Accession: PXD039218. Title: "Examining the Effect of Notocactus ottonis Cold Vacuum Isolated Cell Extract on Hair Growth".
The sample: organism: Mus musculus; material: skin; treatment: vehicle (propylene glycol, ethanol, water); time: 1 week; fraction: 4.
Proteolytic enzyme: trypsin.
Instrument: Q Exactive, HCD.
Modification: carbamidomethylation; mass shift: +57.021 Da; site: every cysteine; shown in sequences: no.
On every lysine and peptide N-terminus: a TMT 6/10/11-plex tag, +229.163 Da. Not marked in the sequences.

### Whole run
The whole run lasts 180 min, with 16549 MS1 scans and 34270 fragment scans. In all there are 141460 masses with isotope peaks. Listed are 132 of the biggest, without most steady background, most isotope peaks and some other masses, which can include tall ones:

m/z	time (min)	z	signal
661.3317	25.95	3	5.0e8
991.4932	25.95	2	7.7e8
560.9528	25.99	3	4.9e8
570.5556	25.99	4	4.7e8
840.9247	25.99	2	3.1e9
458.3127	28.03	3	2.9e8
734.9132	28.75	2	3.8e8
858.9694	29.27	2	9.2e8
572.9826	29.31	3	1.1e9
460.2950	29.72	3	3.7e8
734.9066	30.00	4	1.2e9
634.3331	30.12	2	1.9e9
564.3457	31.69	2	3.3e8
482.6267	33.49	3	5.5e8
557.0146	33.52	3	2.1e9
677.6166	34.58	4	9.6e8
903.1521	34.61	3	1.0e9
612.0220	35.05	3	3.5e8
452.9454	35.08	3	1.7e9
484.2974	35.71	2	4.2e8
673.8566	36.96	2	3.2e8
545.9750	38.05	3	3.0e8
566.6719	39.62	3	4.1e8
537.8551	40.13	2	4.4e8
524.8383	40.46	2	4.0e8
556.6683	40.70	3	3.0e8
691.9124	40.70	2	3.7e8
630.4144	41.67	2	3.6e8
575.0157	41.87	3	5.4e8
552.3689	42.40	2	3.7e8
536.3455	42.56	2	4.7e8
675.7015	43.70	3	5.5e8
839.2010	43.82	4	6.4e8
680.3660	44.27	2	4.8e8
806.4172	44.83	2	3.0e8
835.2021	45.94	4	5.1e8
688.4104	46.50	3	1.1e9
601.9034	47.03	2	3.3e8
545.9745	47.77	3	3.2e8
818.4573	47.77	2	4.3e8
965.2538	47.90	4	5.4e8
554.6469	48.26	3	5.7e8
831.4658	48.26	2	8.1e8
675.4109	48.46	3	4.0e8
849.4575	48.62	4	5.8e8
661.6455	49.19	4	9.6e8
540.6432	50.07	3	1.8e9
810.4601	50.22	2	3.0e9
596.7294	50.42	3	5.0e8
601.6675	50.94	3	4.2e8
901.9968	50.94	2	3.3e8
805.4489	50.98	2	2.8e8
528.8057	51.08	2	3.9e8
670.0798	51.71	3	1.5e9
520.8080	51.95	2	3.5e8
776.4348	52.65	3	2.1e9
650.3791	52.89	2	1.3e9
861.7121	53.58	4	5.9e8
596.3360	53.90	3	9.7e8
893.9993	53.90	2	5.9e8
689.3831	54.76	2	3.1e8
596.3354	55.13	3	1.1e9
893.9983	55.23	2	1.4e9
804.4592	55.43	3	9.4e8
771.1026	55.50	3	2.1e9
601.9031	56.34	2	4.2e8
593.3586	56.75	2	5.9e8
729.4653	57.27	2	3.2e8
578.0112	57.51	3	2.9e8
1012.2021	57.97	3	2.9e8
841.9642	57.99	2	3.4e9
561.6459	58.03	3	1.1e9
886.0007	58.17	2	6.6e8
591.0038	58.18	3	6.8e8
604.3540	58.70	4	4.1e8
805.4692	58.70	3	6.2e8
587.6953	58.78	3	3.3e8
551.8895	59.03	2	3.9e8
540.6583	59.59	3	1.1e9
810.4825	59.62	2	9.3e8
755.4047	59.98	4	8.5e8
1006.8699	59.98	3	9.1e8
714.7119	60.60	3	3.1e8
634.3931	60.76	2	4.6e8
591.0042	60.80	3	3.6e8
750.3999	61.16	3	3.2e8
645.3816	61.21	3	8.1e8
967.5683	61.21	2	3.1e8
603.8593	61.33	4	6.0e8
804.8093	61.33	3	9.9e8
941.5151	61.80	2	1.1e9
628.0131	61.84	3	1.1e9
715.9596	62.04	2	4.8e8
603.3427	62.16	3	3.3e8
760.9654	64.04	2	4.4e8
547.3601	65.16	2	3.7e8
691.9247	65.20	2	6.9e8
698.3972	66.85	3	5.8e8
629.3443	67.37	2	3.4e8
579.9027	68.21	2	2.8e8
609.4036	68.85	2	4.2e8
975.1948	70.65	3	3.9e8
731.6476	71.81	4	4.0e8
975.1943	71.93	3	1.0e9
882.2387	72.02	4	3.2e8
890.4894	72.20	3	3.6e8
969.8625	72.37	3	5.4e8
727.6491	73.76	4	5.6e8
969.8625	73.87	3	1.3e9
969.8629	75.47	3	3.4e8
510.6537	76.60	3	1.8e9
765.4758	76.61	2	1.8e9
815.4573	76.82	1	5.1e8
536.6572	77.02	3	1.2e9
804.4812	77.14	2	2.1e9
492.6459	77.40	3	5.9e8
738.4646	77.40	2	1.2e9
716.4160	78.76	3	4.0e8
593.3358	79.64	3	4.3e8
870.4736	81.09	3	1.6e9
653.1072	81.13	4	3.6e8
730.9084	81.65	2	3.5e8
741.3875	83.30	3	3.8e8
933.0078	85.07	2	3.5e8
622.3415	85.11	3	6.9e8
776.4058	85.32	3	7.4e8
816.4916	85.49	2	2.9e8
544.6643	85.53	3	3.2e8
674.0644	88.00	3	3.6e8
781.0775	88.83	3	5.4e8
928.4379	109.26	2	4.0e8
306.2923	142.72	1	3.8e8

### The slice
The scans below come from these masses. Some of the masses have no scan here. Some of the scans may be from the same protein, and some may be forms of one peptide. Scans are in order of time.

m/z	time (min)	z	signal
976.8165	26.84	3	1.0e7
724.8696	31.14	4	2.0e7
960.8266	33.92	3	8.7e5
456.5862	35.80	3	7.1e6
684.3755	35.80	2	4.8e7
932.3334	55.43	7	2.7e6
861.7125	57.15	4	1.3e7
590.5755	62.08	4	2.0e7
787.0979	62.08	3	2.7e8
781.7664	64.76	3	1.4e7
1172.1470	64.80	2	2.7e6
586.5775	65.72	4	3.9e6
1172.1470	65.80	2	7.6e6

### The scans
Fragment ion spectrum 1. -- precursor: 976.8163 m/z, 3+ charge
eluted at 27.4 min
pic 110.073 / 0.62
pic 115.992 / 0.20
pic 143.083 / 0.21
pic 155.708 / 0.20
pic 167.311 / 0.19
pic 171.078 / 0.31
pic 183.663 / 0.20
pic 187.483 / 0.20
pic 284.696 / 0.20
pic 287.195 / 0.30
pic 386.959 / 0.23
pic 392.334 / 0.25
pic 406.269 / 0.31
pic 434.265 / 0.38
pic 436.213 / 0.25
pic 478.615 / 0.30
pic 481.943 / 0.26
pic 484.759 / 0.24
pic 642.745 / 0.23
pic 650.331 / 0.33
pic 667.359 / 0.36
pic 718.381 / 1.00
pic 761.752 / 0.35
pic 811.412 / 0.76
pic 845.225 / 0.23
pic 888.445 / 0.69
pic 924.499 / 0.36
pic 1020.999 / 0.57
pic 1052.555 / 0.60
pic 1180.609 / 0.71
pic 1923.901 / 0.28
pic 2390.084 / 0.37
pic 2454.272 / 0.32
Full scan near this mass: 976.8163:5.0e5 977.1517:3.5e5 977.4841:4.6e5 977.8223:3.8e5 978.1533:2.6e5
Hits:
1) GFP(+15.99)GNP(+15.99)GPP(+15.99)GSP(+15.99)GAAGHQGAIGSP(+15.99)GPAGPR: speculative
What each peak is:
718.381,b5
811.412,y9
1180.609,y13
888.445,b7
110.073,H immonium
1052.555,y12
1020.999,y23 2+
434.265,b2
667.359,y7
924.499,y10
650.331,y7-NH3
171.078,int P(+15.99)G
406.269,a2
287.195,b1
143.083,int AA

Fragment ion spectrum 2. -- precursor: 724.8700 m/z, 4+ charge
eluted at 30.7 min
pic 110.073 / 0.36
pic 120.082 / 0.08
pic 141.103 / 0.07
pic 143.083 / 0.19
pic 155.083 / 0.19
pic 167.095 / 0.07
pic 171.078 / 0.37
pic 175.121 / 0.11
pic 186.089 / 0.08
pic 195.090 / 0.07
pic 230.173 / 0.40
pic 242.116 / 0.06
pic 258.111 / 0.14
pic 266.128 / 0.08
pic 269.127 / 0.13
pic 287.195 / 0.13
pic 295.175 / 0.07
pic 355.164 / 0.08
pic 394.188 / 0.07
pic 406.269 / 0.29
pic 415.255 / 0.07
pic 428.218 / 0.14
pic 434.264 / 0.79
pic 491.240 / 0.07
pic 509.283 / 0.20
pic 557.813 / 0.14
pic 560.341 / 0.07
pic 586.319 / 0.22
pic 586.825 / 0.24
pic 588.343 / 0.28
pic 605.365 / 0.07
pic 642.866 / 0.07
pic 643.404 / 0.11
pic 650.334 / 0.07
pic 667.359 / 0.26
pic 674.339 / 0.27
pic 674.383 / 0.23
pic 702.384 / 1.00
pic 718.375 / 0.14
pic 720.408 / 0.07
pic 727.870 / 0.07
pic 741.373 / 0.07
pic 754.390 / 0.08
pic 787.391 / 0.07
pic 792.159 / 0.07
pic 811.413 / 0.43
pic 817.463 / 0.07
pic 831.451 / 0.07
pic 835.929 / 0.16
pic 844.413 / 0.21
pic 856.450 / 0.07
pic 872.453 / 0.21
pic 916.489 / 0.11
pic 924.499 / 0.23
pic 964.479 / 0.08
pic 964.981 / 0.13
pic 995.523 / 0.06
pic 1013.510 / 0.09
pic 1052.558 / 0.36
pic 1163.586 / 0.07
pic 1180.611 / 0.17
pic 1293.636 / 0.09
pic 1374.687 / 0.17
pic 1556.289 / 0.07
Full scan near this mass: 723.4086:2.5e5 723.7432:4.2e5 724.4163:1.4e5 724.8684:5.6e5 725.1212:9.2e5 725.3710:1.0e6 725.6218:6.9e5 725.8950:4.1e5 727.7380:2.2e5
Hits:
1) GFPGNP(+15.99)GPP(+15.99)GSPGAAGHQGAIGSP(+15.99)GPAGPR: tentative
What each peak is:
702.384,b5
434.264,b2
811.413,y9
230.173,tag ion
171.078,int P(+15.99)G
1052.558,y12
110.073,H immonium
406.269,a2
588.343,b4
667.359,y7
924.499,y10
872.453,b7
143.083,int AA
155.083,int PG
1374.687,y15
1180.611,y13
835.929,y19 2+
258.111,int P(+15.99)GS
287.195,b1
964.981,y22 2+ isotope
269.127,int PGN
175.121,y1
266.128,int HQ
120.082,F immonium
964.479,y22 2+
186.089,int QG
355.164,int PP(+15.99)GS
754.390,y8
167.095,int GH-CO
491.240,int PGAAGH
1163.586,y13-NH3
394.188,int AGHQ
560.341,a4
195.090,int GH
650.334,y7-NH3
242.116,int GSP

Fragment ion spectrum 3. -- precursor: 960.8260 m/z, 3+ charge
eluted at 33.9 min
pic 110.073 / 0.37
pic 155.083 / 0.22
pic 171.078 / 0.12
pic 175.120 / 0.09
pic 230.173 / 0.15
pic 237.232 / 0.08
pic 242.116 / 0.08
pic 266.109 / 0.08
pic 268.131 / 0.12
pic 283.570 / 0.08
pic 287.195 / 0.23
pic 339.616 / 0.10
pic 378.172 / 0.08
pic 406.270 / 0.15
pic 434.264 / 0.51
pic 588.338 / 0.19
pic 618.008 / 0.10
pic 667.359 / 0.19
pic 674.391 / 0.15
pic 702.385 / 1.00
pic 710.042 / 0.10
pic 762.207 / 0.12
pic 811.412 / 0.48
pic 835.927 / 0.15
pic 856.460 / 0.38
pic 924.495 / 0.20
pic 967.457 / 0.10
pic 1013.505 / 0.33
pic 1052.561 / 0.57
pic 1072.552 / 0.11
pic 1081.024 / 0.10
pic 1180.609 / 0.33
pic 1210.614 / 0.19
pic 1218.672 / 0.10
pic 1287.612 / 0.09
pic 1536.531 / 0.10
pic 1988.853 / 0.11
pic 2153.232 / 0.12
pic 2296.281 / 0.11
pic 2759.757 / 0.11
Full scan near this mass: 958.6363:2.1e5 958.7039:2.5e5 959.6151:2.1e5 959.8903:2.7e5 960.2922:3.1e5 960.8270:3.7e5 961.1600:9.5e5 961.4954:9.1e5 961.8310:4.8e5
Hits:
1) GFPGNPGPP(+15.99)GSPGAAGHQGAIGSP(+15.99)GPAGPR: speculative
What each peak is:
702.385,b5
1052.561,y12
434.264,b2
811.412,y9
856.460,b7
110.073,H immonium
1180.609,y13
287.195,b1
155.083,int PG
924.495,y10
588.338,b4
667.359,y7
1210.614,b11
674.391,a5
230.173,tag ion
835.927,y19 2+
406.270,a2
171.078,int P(+15.99)G
268.131,int GPP(+15.99)
1081.024,y25-H2O 2+
175.120,y1
242.116,int GSP

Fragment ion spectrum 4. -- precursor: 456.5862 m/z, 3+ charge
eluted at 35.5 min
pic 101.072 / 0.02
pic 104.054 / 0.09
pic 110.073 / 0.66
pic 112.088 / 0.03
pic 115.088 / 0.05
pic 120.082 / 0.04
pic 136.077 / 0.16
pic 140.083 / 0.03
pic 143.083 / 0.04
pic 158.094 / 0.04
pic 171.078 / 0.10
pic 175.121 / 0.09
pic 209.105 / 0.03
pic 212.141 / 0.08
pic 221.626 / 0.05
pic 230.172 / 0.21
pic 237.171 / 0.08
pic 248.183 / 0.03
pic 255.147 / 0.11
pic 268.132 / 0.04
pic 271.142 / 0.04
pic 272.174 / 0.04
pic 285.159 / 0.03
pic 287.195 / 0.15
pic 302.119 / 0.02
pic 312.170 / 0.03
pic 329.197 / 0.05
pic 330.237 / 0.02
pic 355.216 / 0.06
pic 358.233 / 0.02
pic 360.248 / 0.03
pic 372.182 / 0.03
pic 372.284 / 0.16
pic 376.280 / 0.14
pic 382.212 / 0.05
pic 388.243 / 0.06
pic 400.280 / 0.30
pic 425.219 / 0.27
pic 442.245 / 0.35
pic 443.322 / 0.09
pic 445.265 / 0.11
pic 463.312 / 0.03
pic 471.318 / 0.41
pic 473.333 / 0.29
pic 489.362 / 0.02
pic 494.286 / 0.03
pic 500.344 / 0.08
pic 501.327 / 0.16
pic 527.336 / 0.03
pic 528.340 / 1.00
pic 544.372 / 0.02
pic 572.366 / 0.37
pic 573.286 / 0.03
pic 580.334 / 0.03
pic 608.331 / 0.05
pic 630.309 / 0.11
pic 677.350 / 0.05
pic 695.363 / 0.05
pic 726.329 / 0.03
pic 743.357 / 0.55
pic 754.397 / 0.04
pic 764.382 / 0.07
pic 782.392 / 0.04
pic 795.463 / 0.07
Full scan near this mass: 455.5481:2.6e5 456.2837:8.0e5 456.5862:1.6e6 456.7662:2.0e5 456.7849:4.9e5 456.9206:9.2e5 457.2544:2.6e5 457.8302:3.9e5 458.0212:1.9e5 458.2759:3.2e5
Hits:
1) GLAGPP(+15.99)GMP(+15.99)GPR: good
What each peak is:
528.340,b4
743.357,y7
471.318,b3
442.245,y4
400.280,b2
425.219,y4-NH3
230.172,tag ion
372.284,a2
287.195,b1
255.147,y2-NH3
630.309,y6
171.078,int P(+15.99)G
104.054,M immonium
175.121,y1
443.322,a3
500.344,a4
795.463,b7
221.626,y4 2+
329.197,y3
268.132,int GPP(+15.99)
158.094,y1-NH3
143.083,int P(+15.99)G-CO
272.174,y2
573.286,y5
372.182,y7 2+
726.329,y7-NH3
312.170,y3-NH3
112.088,R-NH3 immonium
302.119,int P(+15.99)GM

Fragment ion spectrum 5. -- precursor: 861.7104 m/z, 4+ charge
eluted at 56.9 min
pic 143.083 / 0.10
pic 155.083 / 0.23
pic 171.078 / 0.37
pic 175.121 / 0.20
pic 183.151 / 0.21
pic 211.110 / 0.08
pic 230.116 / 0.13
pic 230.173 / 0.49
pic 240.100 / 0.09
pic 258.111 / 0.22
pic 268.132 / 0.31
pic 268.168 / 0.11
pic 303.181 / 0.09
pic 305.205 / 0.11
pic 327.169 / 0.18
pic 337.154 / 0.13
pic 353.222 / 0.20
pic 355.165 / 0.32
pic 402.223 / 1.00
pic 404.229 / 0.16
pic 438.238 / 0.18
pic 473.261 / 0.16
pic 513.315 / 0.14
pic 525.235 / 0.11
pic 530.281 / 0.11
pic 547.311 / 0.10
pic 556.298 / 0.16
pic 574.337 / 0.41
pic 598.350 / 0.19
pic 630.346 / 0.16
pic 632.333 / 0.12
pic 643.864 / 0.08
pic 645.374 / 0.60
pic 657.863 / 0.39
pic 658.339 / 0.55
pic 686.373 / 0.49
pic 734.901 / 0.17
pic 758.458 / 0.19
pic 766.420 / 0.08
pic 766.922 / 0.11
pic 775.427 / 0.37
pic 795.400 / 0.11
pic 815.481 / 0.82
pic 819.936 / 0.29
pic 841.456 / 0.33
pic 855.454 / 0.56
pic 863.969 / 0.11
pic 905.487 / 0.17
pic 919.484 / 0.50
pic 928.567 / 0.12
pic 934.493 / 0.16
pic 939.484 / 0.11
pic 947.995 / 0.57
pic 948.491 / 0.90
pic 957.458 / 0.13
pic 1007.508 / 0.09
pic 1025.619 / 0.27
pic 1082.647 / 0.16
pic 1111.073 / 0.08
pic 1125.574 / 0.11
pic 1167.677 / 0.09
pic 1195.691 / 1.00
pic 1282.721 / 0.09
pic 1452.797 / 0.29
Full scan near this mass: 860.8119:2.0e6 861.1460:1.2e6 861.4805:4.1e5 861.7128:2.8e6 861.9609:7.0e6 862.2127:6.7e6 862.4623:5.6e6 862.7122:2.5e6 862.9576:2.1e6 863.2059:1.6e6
Hits:
1) GDAGQP(+15.99)GEKGPP(+15.99)GAQGPP(+15.99)GSP(+15.99)GPLGIAGLTGAR: fair
What each peak is:
1195.691,y13
402.223,b2
948.491,b16 2+ isotope
815.481,y9
645.374,y7
947.995,b16 2+
855.454,b14 2+
658.339,b5
919.484,b15 2+
686.373,b10 2+
230.173,tag ion
574.337,y6
657.863,b9 2+
171.078,int P(+15.99)G
775.427,y17 2+
355.165,int PP(+15.99)GS
268.132,int GPP(+15.99)
1452.797,y16
819.936,b13 2+
1025.619,y11
155.083,int GP
258.111,int P(+15.99)GS
175.121,y1
758.458,y8
598.350,y13 2+
438.238,int P(+15.99)GPLG
734.901,b11 2+
473.261,b3
404.229,y4
1082.647,y12
630.346,a5
513.315,y11 2+
957.458,b8
230.116,int TGA
928.567,y10
766.922,y17-H2O 2+ isotope
530.281,b4
268.168,int GPL
939.484,b16-NH3 2+
525.235,int PP(+15.99)GSP(+15.99)G
143.083,int P(+15.99)G-CO
240.100,int P(+15.99)GS-H2O
303.181,y3
1282.721,y14
766.420,y17-H2O 2+
211.110,int PP(+15.99)

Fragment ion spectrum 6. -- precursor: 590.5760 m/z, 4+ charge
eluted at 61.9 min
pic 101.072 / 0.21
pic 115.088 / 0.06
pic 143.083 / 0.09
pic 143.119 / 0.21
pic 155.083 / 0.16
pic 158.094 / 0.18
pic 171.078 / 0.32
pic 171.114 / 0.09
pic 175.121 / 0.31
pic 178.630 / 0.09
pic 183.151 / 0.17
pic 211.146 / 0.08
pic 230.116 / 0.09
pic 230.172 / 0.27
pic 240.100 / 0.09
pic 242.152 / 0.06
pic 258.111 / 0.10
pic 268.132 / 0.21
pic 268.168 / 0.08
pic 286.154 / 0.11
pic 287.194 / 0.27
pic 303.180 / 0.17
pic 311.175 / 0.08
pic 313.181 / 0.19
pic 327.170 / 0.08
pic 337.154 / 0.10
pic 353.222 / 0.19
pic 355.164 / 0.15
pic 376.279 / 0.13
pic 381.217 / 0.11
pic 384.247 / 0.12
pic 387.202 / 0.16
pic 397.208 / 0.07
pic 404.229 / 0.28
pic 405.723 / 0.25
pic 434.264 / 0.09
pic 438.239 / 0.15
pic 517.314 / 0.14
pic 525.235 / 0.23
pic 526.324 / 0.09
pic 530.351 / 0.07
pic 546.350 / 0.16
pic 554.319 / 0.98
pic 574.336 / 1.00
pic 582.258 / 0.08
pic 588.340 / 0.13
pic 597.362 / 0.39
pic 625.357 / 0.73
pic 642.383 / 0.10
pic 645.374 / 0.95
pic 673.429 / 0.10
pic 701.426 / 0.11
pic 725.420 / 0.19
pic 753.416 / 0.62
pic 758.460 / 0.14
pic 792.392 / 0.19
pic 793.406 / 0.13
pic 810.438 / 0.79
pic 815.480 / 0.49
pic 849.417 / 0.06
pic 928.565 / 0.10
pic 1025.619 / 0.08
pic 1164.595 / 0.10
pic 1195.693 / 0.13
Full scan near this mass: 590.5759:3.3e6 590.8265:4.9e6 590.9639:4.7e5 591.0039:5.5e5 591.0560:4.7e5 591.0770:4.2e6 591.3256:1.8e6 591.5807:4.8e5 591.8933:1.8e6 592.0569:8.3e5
Hits:
1) GPP(+15.99)GAQGPP(+15.99)GSP(+15.99)GPLGIAGLTGAR: fair
What each peak is:
574.336,y6
554.319,b4
645.374,y7
810.438,b7
625.357,b5
753.416,b6
815.480,y9
597.362,a5
171.078,int P(+15.99)G
175.121,y1
404.229,y4
287.194,b1
230.172,tag ion
525.235,int PP(+15.99)GSP(+15.99)G
268.132,int PP(+15.99)G
101.072,Q immonium
143.119,int LG-CO
725.420,a6
158.094,y1-NH3
303.180,y3
183.151,int PL-CO
155.083,int GP
387.202,y4-NH3
355.164,int PP(+15.99)GS
438.239,int P(+15.99)GPLG
517.314,y5
758.460,y8
793.406,b7-NH3
1195.693,y13
384.247,b2
286.154,y3-NH3
381.217,int P(+15.99)GPL
1164.595,b11
258.111,int P(+15.99)GS
928.565,y10
240.100,int P(+15.99)GS-H2O
526.324,a4
230.116,int TGA
171.114,int LG
143.083,int P(+15.99)G-CO
211.146,int PL
268.168,int GPL
1025.619,y11
242.152,int GIA

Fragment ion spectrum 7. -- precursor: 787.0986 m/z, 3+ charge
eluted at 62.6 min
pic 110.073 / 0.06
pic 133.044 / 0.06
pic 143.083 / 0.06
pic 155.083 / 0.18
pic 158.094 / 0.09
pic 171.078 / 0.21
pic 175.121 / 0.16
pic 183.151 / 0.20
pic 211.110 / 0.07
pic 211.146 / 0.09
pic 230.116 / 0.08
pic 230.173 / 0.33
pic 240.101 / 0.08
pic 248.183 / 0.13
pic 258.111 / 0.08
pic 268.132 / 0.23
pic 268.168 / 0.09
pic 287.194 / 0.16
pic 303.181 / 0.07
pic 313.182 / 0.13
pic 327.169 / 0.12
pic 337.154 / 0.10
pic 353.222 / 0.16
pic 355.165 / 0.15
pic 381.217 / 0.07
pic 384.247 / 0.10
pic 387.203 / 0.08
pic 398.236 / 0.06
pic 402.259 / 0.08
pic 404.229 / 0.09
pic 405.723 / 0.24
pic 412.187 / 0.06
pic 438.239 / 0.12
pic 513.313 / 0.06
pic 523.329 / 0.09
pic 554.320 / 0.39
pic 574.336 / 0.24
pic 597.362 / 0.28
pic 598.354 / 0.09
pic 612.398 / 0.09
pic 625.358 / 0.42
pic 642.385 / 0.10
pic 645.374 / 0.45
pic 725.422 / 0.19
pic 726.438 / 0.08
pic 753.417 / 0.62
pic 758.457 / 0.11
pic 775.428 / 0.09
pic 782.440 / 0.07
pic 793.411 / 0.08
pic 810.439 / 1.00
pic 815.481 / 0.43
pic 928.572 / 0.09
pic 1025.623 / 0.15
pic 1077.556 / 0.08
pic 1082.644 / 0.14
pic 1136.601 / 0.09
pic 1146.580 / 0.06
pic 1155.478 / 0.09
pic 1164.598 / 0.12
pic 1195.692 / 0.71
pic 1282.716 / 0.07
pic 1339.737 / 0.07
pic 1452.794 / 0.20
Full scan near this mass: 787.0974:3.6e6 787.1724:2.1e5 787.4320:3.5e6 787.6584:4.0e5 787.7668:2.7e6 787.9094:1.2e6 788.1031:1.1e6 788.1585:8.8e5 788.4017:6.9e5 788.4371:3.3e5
Hits:
1) GPP(+15.99)GAQGPP(+15.99)GSP(+15.99)GPLGIAGLTGAR: fair
What each peak is:
810.439,b7
1195.692,y13
753.417,b6
645.374,y7
815.481,y9
625.358,b5
554.320,b4
230.173,tag ion
597.362,a5
574.336,y6
268.132,int PP(+15.99)G
171.078,int P(+15.99)G
183.151,int PL-CO
1452.794,y16
725.422,a6
155.083,int GP
175.121,y1
287.194,b1
355.165,int PP(+15.99)GS
1025.623,y11
1082.644,y12
438.239,int P(+15.99)GPLG
1164.598,b11
758.457,y8
384.247,b2
928.572,y10
598.354,y13 2+
404.229,y4
158.094,y1-NH3
775.428,y17 2+
1136.601,a11
268.168,int GPL
211.146,int PL
240.101,int P(+15.99)GS-H2O
258.111,int P(+15.99)GS
230.116,int TGA
793.411,b7-NH3
387.203,y4-NH3
1077.556,b10
381.217,int P(+15.99)GPL
782.440,a7
211.110,int PP(+15.99)
303.181,y3
1282.716,y14
1339.737,y15
143.083,int P(+15.99)G-CO
513.313,y11 2+
1146.580,b11-H2O

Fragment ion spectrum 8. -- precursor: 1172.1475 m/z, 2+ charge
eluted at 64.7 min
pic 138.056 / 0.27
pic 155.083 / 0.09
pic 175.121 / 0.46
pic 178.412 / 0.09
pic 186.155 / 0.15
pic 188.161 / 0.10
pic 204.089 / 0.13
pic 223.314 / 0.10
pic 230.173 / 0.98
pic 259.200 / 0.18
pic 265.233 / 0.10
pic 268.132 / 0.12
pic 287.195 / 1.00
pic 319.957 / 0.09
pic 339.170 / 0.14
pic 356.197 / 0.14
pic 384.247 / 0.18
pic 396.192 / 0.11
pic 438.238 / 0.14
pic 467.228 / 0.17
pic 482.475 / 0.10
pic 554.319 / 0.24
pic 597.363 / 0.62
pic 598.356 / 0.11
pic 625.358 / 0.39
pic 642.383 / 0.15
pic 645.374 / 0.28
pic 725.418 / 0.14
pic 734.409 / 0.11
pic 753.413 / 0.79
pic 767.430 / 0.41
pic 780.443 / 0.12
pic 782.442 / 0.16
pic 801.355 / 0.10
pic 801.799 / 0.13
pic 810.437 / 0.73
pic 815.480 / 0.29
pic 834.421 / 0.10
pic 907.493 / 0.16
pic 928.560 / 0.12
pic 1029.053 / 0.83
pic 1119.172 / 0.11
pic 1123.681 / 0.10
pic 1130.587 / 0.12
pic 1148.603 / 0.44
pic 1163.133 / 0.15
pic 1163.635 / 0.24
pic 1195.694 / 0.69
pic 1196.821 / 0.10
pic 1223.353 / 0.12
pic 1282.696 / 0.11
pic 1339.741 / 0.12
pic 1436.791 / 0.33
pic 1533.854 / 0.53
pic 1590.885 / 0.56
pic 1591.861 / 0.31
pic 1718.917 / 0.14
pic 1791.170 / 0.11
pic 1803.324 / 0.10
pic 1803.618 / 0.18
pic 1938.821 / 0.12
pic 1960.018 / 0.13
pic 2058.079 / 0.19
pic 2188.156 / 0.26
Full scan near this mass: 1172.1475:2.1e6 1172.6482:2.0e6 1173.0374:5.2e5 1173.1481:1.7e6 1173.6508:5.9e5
Hits:
1) GPP(+15.99)GAQGPPGSP(+15.99)GPLGIAGLTGAR: fair
What each peak is:
287.195,b1
230.173,tag ion
1029.053,y23 2+
753.413,b6
810.437,b7
1195.694,y13
597.363,a5
1590.885,y18
1533.854,y17
175.121,y1
1148.603,b11
767.430,y17 2+
625.358,b5
1436.791,y16
815.480,y9
645.374,y7
1163.635,parent-NH3 2+
554.319,b4
384.247,b2
259.200,a1
467.228,int PP(+15.99)GAQ
782.442,a7
907.493,b8
1163.133,parent-H2O 2+
725.418,a6
1718.917,y19
438.238,int P(+15.99)GPLG
339.170,int PP(+15.99)GA
1960.018,y22
1339.741,y15
268.132,int PP(+15.99)G
928.560,y10
1130.587,b11-H2O
598.356,y13 2+
155.083,int GP

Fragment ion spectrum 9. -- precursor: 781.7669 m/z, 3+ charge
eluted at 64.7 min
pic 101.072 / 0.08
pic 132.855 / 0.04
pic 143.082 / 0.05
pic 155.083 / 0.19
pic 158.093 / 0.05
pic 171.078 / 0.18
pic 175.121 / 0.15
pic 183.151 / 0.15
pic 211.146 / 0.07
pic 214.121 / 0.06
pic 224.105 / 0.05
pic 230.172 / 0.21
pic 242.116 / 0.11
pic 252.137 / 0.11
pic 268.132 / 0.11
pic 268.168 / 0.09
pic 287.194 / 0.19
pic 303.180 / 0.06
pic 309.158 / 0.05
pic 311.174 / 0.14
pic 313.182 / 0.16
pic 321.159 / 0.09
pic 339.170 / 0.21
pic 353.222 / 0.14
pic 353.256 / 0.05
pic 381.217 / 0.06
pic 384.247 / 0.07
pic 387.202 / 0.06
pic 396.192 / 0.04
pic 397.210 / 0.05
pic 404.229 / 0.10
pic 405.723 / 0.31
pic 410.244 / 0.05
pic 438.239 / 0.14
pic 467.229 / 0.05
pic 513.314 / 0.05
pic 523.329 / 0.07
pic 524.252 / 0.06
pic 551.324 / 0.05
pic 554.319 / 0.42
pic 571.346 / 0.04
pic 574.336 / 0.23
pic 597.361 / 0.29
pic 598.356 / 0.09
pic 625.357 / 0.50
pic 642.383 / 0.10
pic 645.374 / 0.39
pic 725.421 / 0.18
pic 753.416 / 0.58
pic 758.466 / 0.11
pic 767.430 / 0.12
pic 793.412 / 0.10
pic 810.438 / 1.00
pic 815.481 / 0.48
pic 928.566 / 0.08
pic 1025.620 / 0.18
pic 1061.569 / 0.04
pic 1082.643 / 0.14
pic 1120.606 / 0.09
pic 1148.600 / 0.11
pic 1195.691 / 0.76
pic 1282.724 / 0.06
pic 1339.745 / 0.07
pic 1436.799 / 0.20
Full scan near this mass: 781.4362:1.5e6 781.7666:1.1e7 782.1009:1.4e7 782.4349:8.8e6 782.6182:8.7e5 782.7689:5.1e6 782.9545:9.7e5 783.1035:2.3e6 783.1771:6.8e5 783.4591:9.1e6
Hits:
1) GPP(+15.99)GAQGPPGSP(+15.99)GPLGIAGLTGAR: fair
What each peak is:
810.438,b7
1195.691,y13
753.416,b6
625.357,b5
815.481,y9
554.319,b4
645.374,y7
597.361,a5
574.336,y6
339.170,int PP(+15.99)GA
230.172,tag ion
1436.799,y16
155.083,int GP
287.194,b1
171.078,int P(+15.99)G
725.421,a6
1025.620,y11
183.151,int PL-CO
175.121,y1
438.239,int P(+15.99)GPLG
1082.643,y12
767.430,y17 2+
252.137,int GPP
268.132,int PP(+15.99)G
1148.600,b11
242.116,int P(+15.99)GA
758.466,y8
404.229,y4
793.412,b7-NH3
1120.606,a11
268.168,int GPL
101.072,Q immonium
928.566,y10
1339.745,y15
384.247,b2
211.146,int PL
303.180,y3
381.217,int P(+15.99)GPL
1282.724,y14
524.252,int PP(+15.99)GAQG
387.202,y4-NH3
551.324,int P(+15.99)GPLGI
143.082,int P(+15.99)G-CO
158.093,y1-NH3
309.158,int GPPG
467.229,int PP(+15.99)GAQ
513.314,y11 2+
1061.569,b10

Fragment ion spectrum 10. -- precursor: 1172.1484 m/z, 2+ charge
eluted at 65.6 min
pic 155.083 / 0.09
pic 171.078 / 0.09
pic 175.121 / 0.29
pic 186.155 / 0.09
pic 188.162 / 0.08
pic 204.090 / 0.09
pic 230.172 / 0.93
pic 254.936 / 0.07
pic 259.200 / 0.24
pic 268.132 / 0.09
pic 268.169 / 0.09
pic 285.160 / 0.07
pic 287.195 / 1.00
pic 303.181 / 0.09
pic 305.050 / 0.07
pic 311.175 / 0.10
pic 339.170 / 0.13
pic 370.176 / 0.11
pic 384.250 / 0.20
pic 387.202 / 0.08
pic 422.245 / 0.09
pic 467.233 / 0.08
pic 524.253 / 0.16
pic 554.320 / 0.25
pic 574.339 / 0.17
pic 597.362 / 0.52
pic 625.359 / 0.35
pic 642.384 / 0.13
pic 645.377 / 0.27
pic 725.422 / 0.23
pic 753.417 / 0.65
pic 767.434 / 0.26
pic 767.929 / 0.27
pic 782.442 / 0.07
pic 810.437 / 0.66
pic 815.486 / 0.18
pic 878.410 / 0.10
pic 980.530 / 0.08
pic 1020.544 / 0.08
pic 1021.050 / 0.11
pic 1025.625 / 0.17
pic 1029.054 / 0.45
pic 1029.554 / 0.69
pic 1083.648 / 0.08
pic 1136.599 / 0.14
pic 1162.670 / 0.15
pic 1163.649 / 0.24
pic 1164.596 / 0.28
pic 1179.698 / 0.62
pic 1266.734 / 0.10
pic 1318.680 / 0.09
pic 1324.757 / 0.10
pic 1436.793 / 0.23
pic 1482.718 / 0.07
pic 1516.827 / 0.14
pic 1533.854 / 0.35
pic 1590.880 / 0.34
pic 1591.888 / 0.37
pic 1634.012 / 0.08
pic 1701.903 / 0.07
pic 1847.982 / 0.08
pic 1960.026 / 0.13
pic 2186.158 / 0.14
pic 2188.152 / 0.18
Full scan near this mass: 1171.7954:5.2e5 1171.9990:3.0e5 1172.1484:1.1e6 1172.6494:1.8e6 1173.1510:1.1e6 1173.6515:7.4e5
Hits:
1) GPP(+15.99)GAQGPP(+15.99)GSPGPLGIAGLTGAR: fair
What each peak is:
287.195,b1
230.172,tag ion
1029.554,y23 2+ isotope
810.437,b7
753.417,b6
1179.698,y13
597.362,a5
1029.054,y23 2+
1591.888,y18 isotope
625.359,b5
1533.854,y17
1590.880,y18
175.121,y1
1164.596,b11
645.377,y7
767.929,y17 2+ isotope
767.434,y17 2+
554.320,b4
259.200,a1
1163.649,parent-NH3 2+
725.422,a6
1436.793,y16
384.250,b2
815.486,y9
574.339,y6
1025.625,y11
524.253,int PP(+15.99)GAQG
1162.670,y13-NH3
1516.827,y17-NH3
1136.599,a11
1960.026,y22
339.170,int PP(+15.99)GA
370.176,int P(+15.99)GAQ
1266.734,y14
1318.680,b13
422.245,int PGPLG
155.083,int GP
303.181,y3
268.169,int GPL
268.132,int PP(+15.99)G
171.078,int P(+15.99)G
467.233,int PP(+15.99)GAQ
1020.544,b9
980.530,y22 2+
387.202,y4-NH3
1701.903,y19-NH3
782.442,a7

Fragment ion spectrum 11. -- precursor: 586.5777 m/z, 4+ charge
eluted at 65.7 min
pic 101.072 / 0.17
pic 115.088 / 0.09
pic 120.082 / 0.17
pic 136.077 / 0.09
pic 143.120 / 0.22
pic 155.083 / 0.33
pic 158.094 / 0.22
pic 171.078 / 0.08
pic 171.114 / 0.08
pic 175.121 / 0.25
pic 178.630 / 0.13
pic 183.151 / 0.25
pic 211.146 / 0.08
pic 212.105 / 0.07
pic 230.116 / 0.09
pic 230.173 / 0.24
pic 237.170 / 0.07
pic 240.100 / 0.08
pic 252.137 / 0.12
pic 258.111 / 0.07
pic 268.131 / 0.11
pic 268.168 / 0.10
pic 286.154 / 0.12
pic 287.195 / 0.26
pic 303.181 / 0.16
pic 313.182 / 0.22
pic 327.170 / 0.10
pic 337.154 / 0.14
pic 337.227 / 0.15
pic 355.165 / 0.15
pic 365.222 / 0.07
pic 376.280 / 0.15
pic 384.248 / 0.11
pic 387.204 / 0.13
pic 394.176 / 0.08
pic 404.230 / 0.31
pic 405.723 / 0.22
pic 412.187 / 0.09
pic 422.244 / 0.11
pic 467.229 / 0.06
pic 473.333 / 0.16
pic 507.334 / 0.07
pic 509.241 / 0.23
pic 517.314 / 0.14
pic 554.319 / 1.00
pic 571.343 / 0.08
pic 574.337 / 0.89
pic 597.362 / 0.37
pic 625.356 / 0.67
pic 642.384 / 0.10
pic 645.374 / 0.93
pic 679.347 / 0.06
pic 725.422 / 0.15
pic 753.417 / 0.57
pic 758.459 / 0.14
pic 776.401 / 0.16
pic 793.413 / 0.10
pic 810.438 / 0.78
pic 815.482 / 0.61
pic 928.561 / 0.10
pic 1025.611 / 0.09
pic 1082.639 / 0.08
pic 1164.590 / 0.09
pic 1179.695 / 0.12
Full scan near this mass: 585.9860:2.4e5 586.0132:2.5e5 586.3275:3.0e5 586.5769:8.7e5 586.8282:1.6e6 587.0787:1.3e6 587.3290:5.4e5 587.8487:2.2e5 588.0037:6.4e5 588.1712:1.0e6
Hits:
1) GPP(+15.99)GAQGPP(+15.99)GSPGPLGIAGLTGAR: fair
What each peak is:
554.319,b4
645.374,y7
574.337,y6
810.438,b7
625.356,b5
815.482,y9
753.417,b6
597.362,a5
155.083,int GP
404.230,y4
287.195,b1
175.121,y1
183.151,int PL-CO
230.173,tag ion
509.241,int PP(+15.99)GSPG
158.094,y1-NH3
143.120,int LG-CO
101.072,Q immonium
303.181,y3
355.165,int PP(+15.99)GS
725.422,a6
758.459,y8
517.314,y5
387.204,y4-NH3
252.137,int PGP
1179.695,y13
286.154,y3-NH3
422.244,int PGPLG
268.131,int PP(+15.99)G
384.248,b2
793.413,b7-NH3
268.168,int GPL
928.561,y10
230.116,int TGA
412.187,int P(+15.99)GSPG
1164.590,b11
1025.611,y11
171.114,int LG
240.100,int P(+15.99)GS-H2O
211.146,int PL
1082.639,y12
171.078,int P(+15.99)G
258.111,int P(+15.99)GS
212.105,int TGA-H2O
365.222,int PGPL
467.229,int PP(+15.99)GAQ

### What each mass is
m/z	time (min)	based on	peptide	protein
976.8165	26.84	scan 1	GFP(+15.99)GNP(+15.99)GPP(+15.99)GSP(+15.99)GAAGHQGAIGSP(+15.99)GPAGPR (only a guess)	Col3a1, if the peptide is right
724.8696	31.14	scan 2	GFPGNP(+15.99)GPP(+15.99)GSPGAAGHQGAIGSP(+15.99)GPAGPR (uncertain)	Col3a1, if the peptide is right
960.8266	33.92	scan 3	GFPGNPGPP(+15.99)GSPGAAGHQGAIGSP(+15.99)GPAGPR (only a guess)	Col3a1, if the peptide is right
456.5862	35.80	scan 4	GLAGPP(+15.99)GMP(+15.99)GPR	Col3a1
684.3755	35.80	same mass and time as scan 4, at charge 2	GLAGPP(+15.99)GMP(+15.99)GPR	Col3a1
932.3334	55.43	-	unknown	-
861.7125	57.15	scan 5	GDAGQP(+15.99)GEKGPP(+15.99)GAQGPP(+15.99)GSP(+15.99)GPLGIAGLTGAR (uncertain)	Col3a1, if the peptide is right
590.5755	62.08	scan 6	GPP(+15.99)GAQGPP(+15.99)GSP(+15.99)GPLGIAGLTGAR (uncertain)	Col3a1, if the peptide is right
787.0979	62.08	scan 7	GPP(+15.99)GAQGPP(+15.99)GSP(+15.99)GPLGIAGLTGAR (uncertain)	Col3a1, if the peptide is right
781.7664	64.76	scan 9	GPP(+15.99)GAQGPPGSP(+15.99)GPLGIAGLTGAR (uncertain)	Col3a1, if the peptide is right
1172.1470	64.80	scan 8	GPP(+15.99)GAQGPPGSP(+15.99)GPLGIAGLTGAR (uncertain)	Col3a1, if the peptide is right
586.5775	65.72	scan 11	GPP(+15.99)GAQGPP(+15.99)GSPGPLGIAGLTGAR (uncertain)	Col3a1, if the peptide is right
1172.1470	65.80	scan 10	GPP(+15.99)GAQGPP(+15.99)GSPGPLGIAGLTGAR (uncertain)	Col3a1, if the peptide is right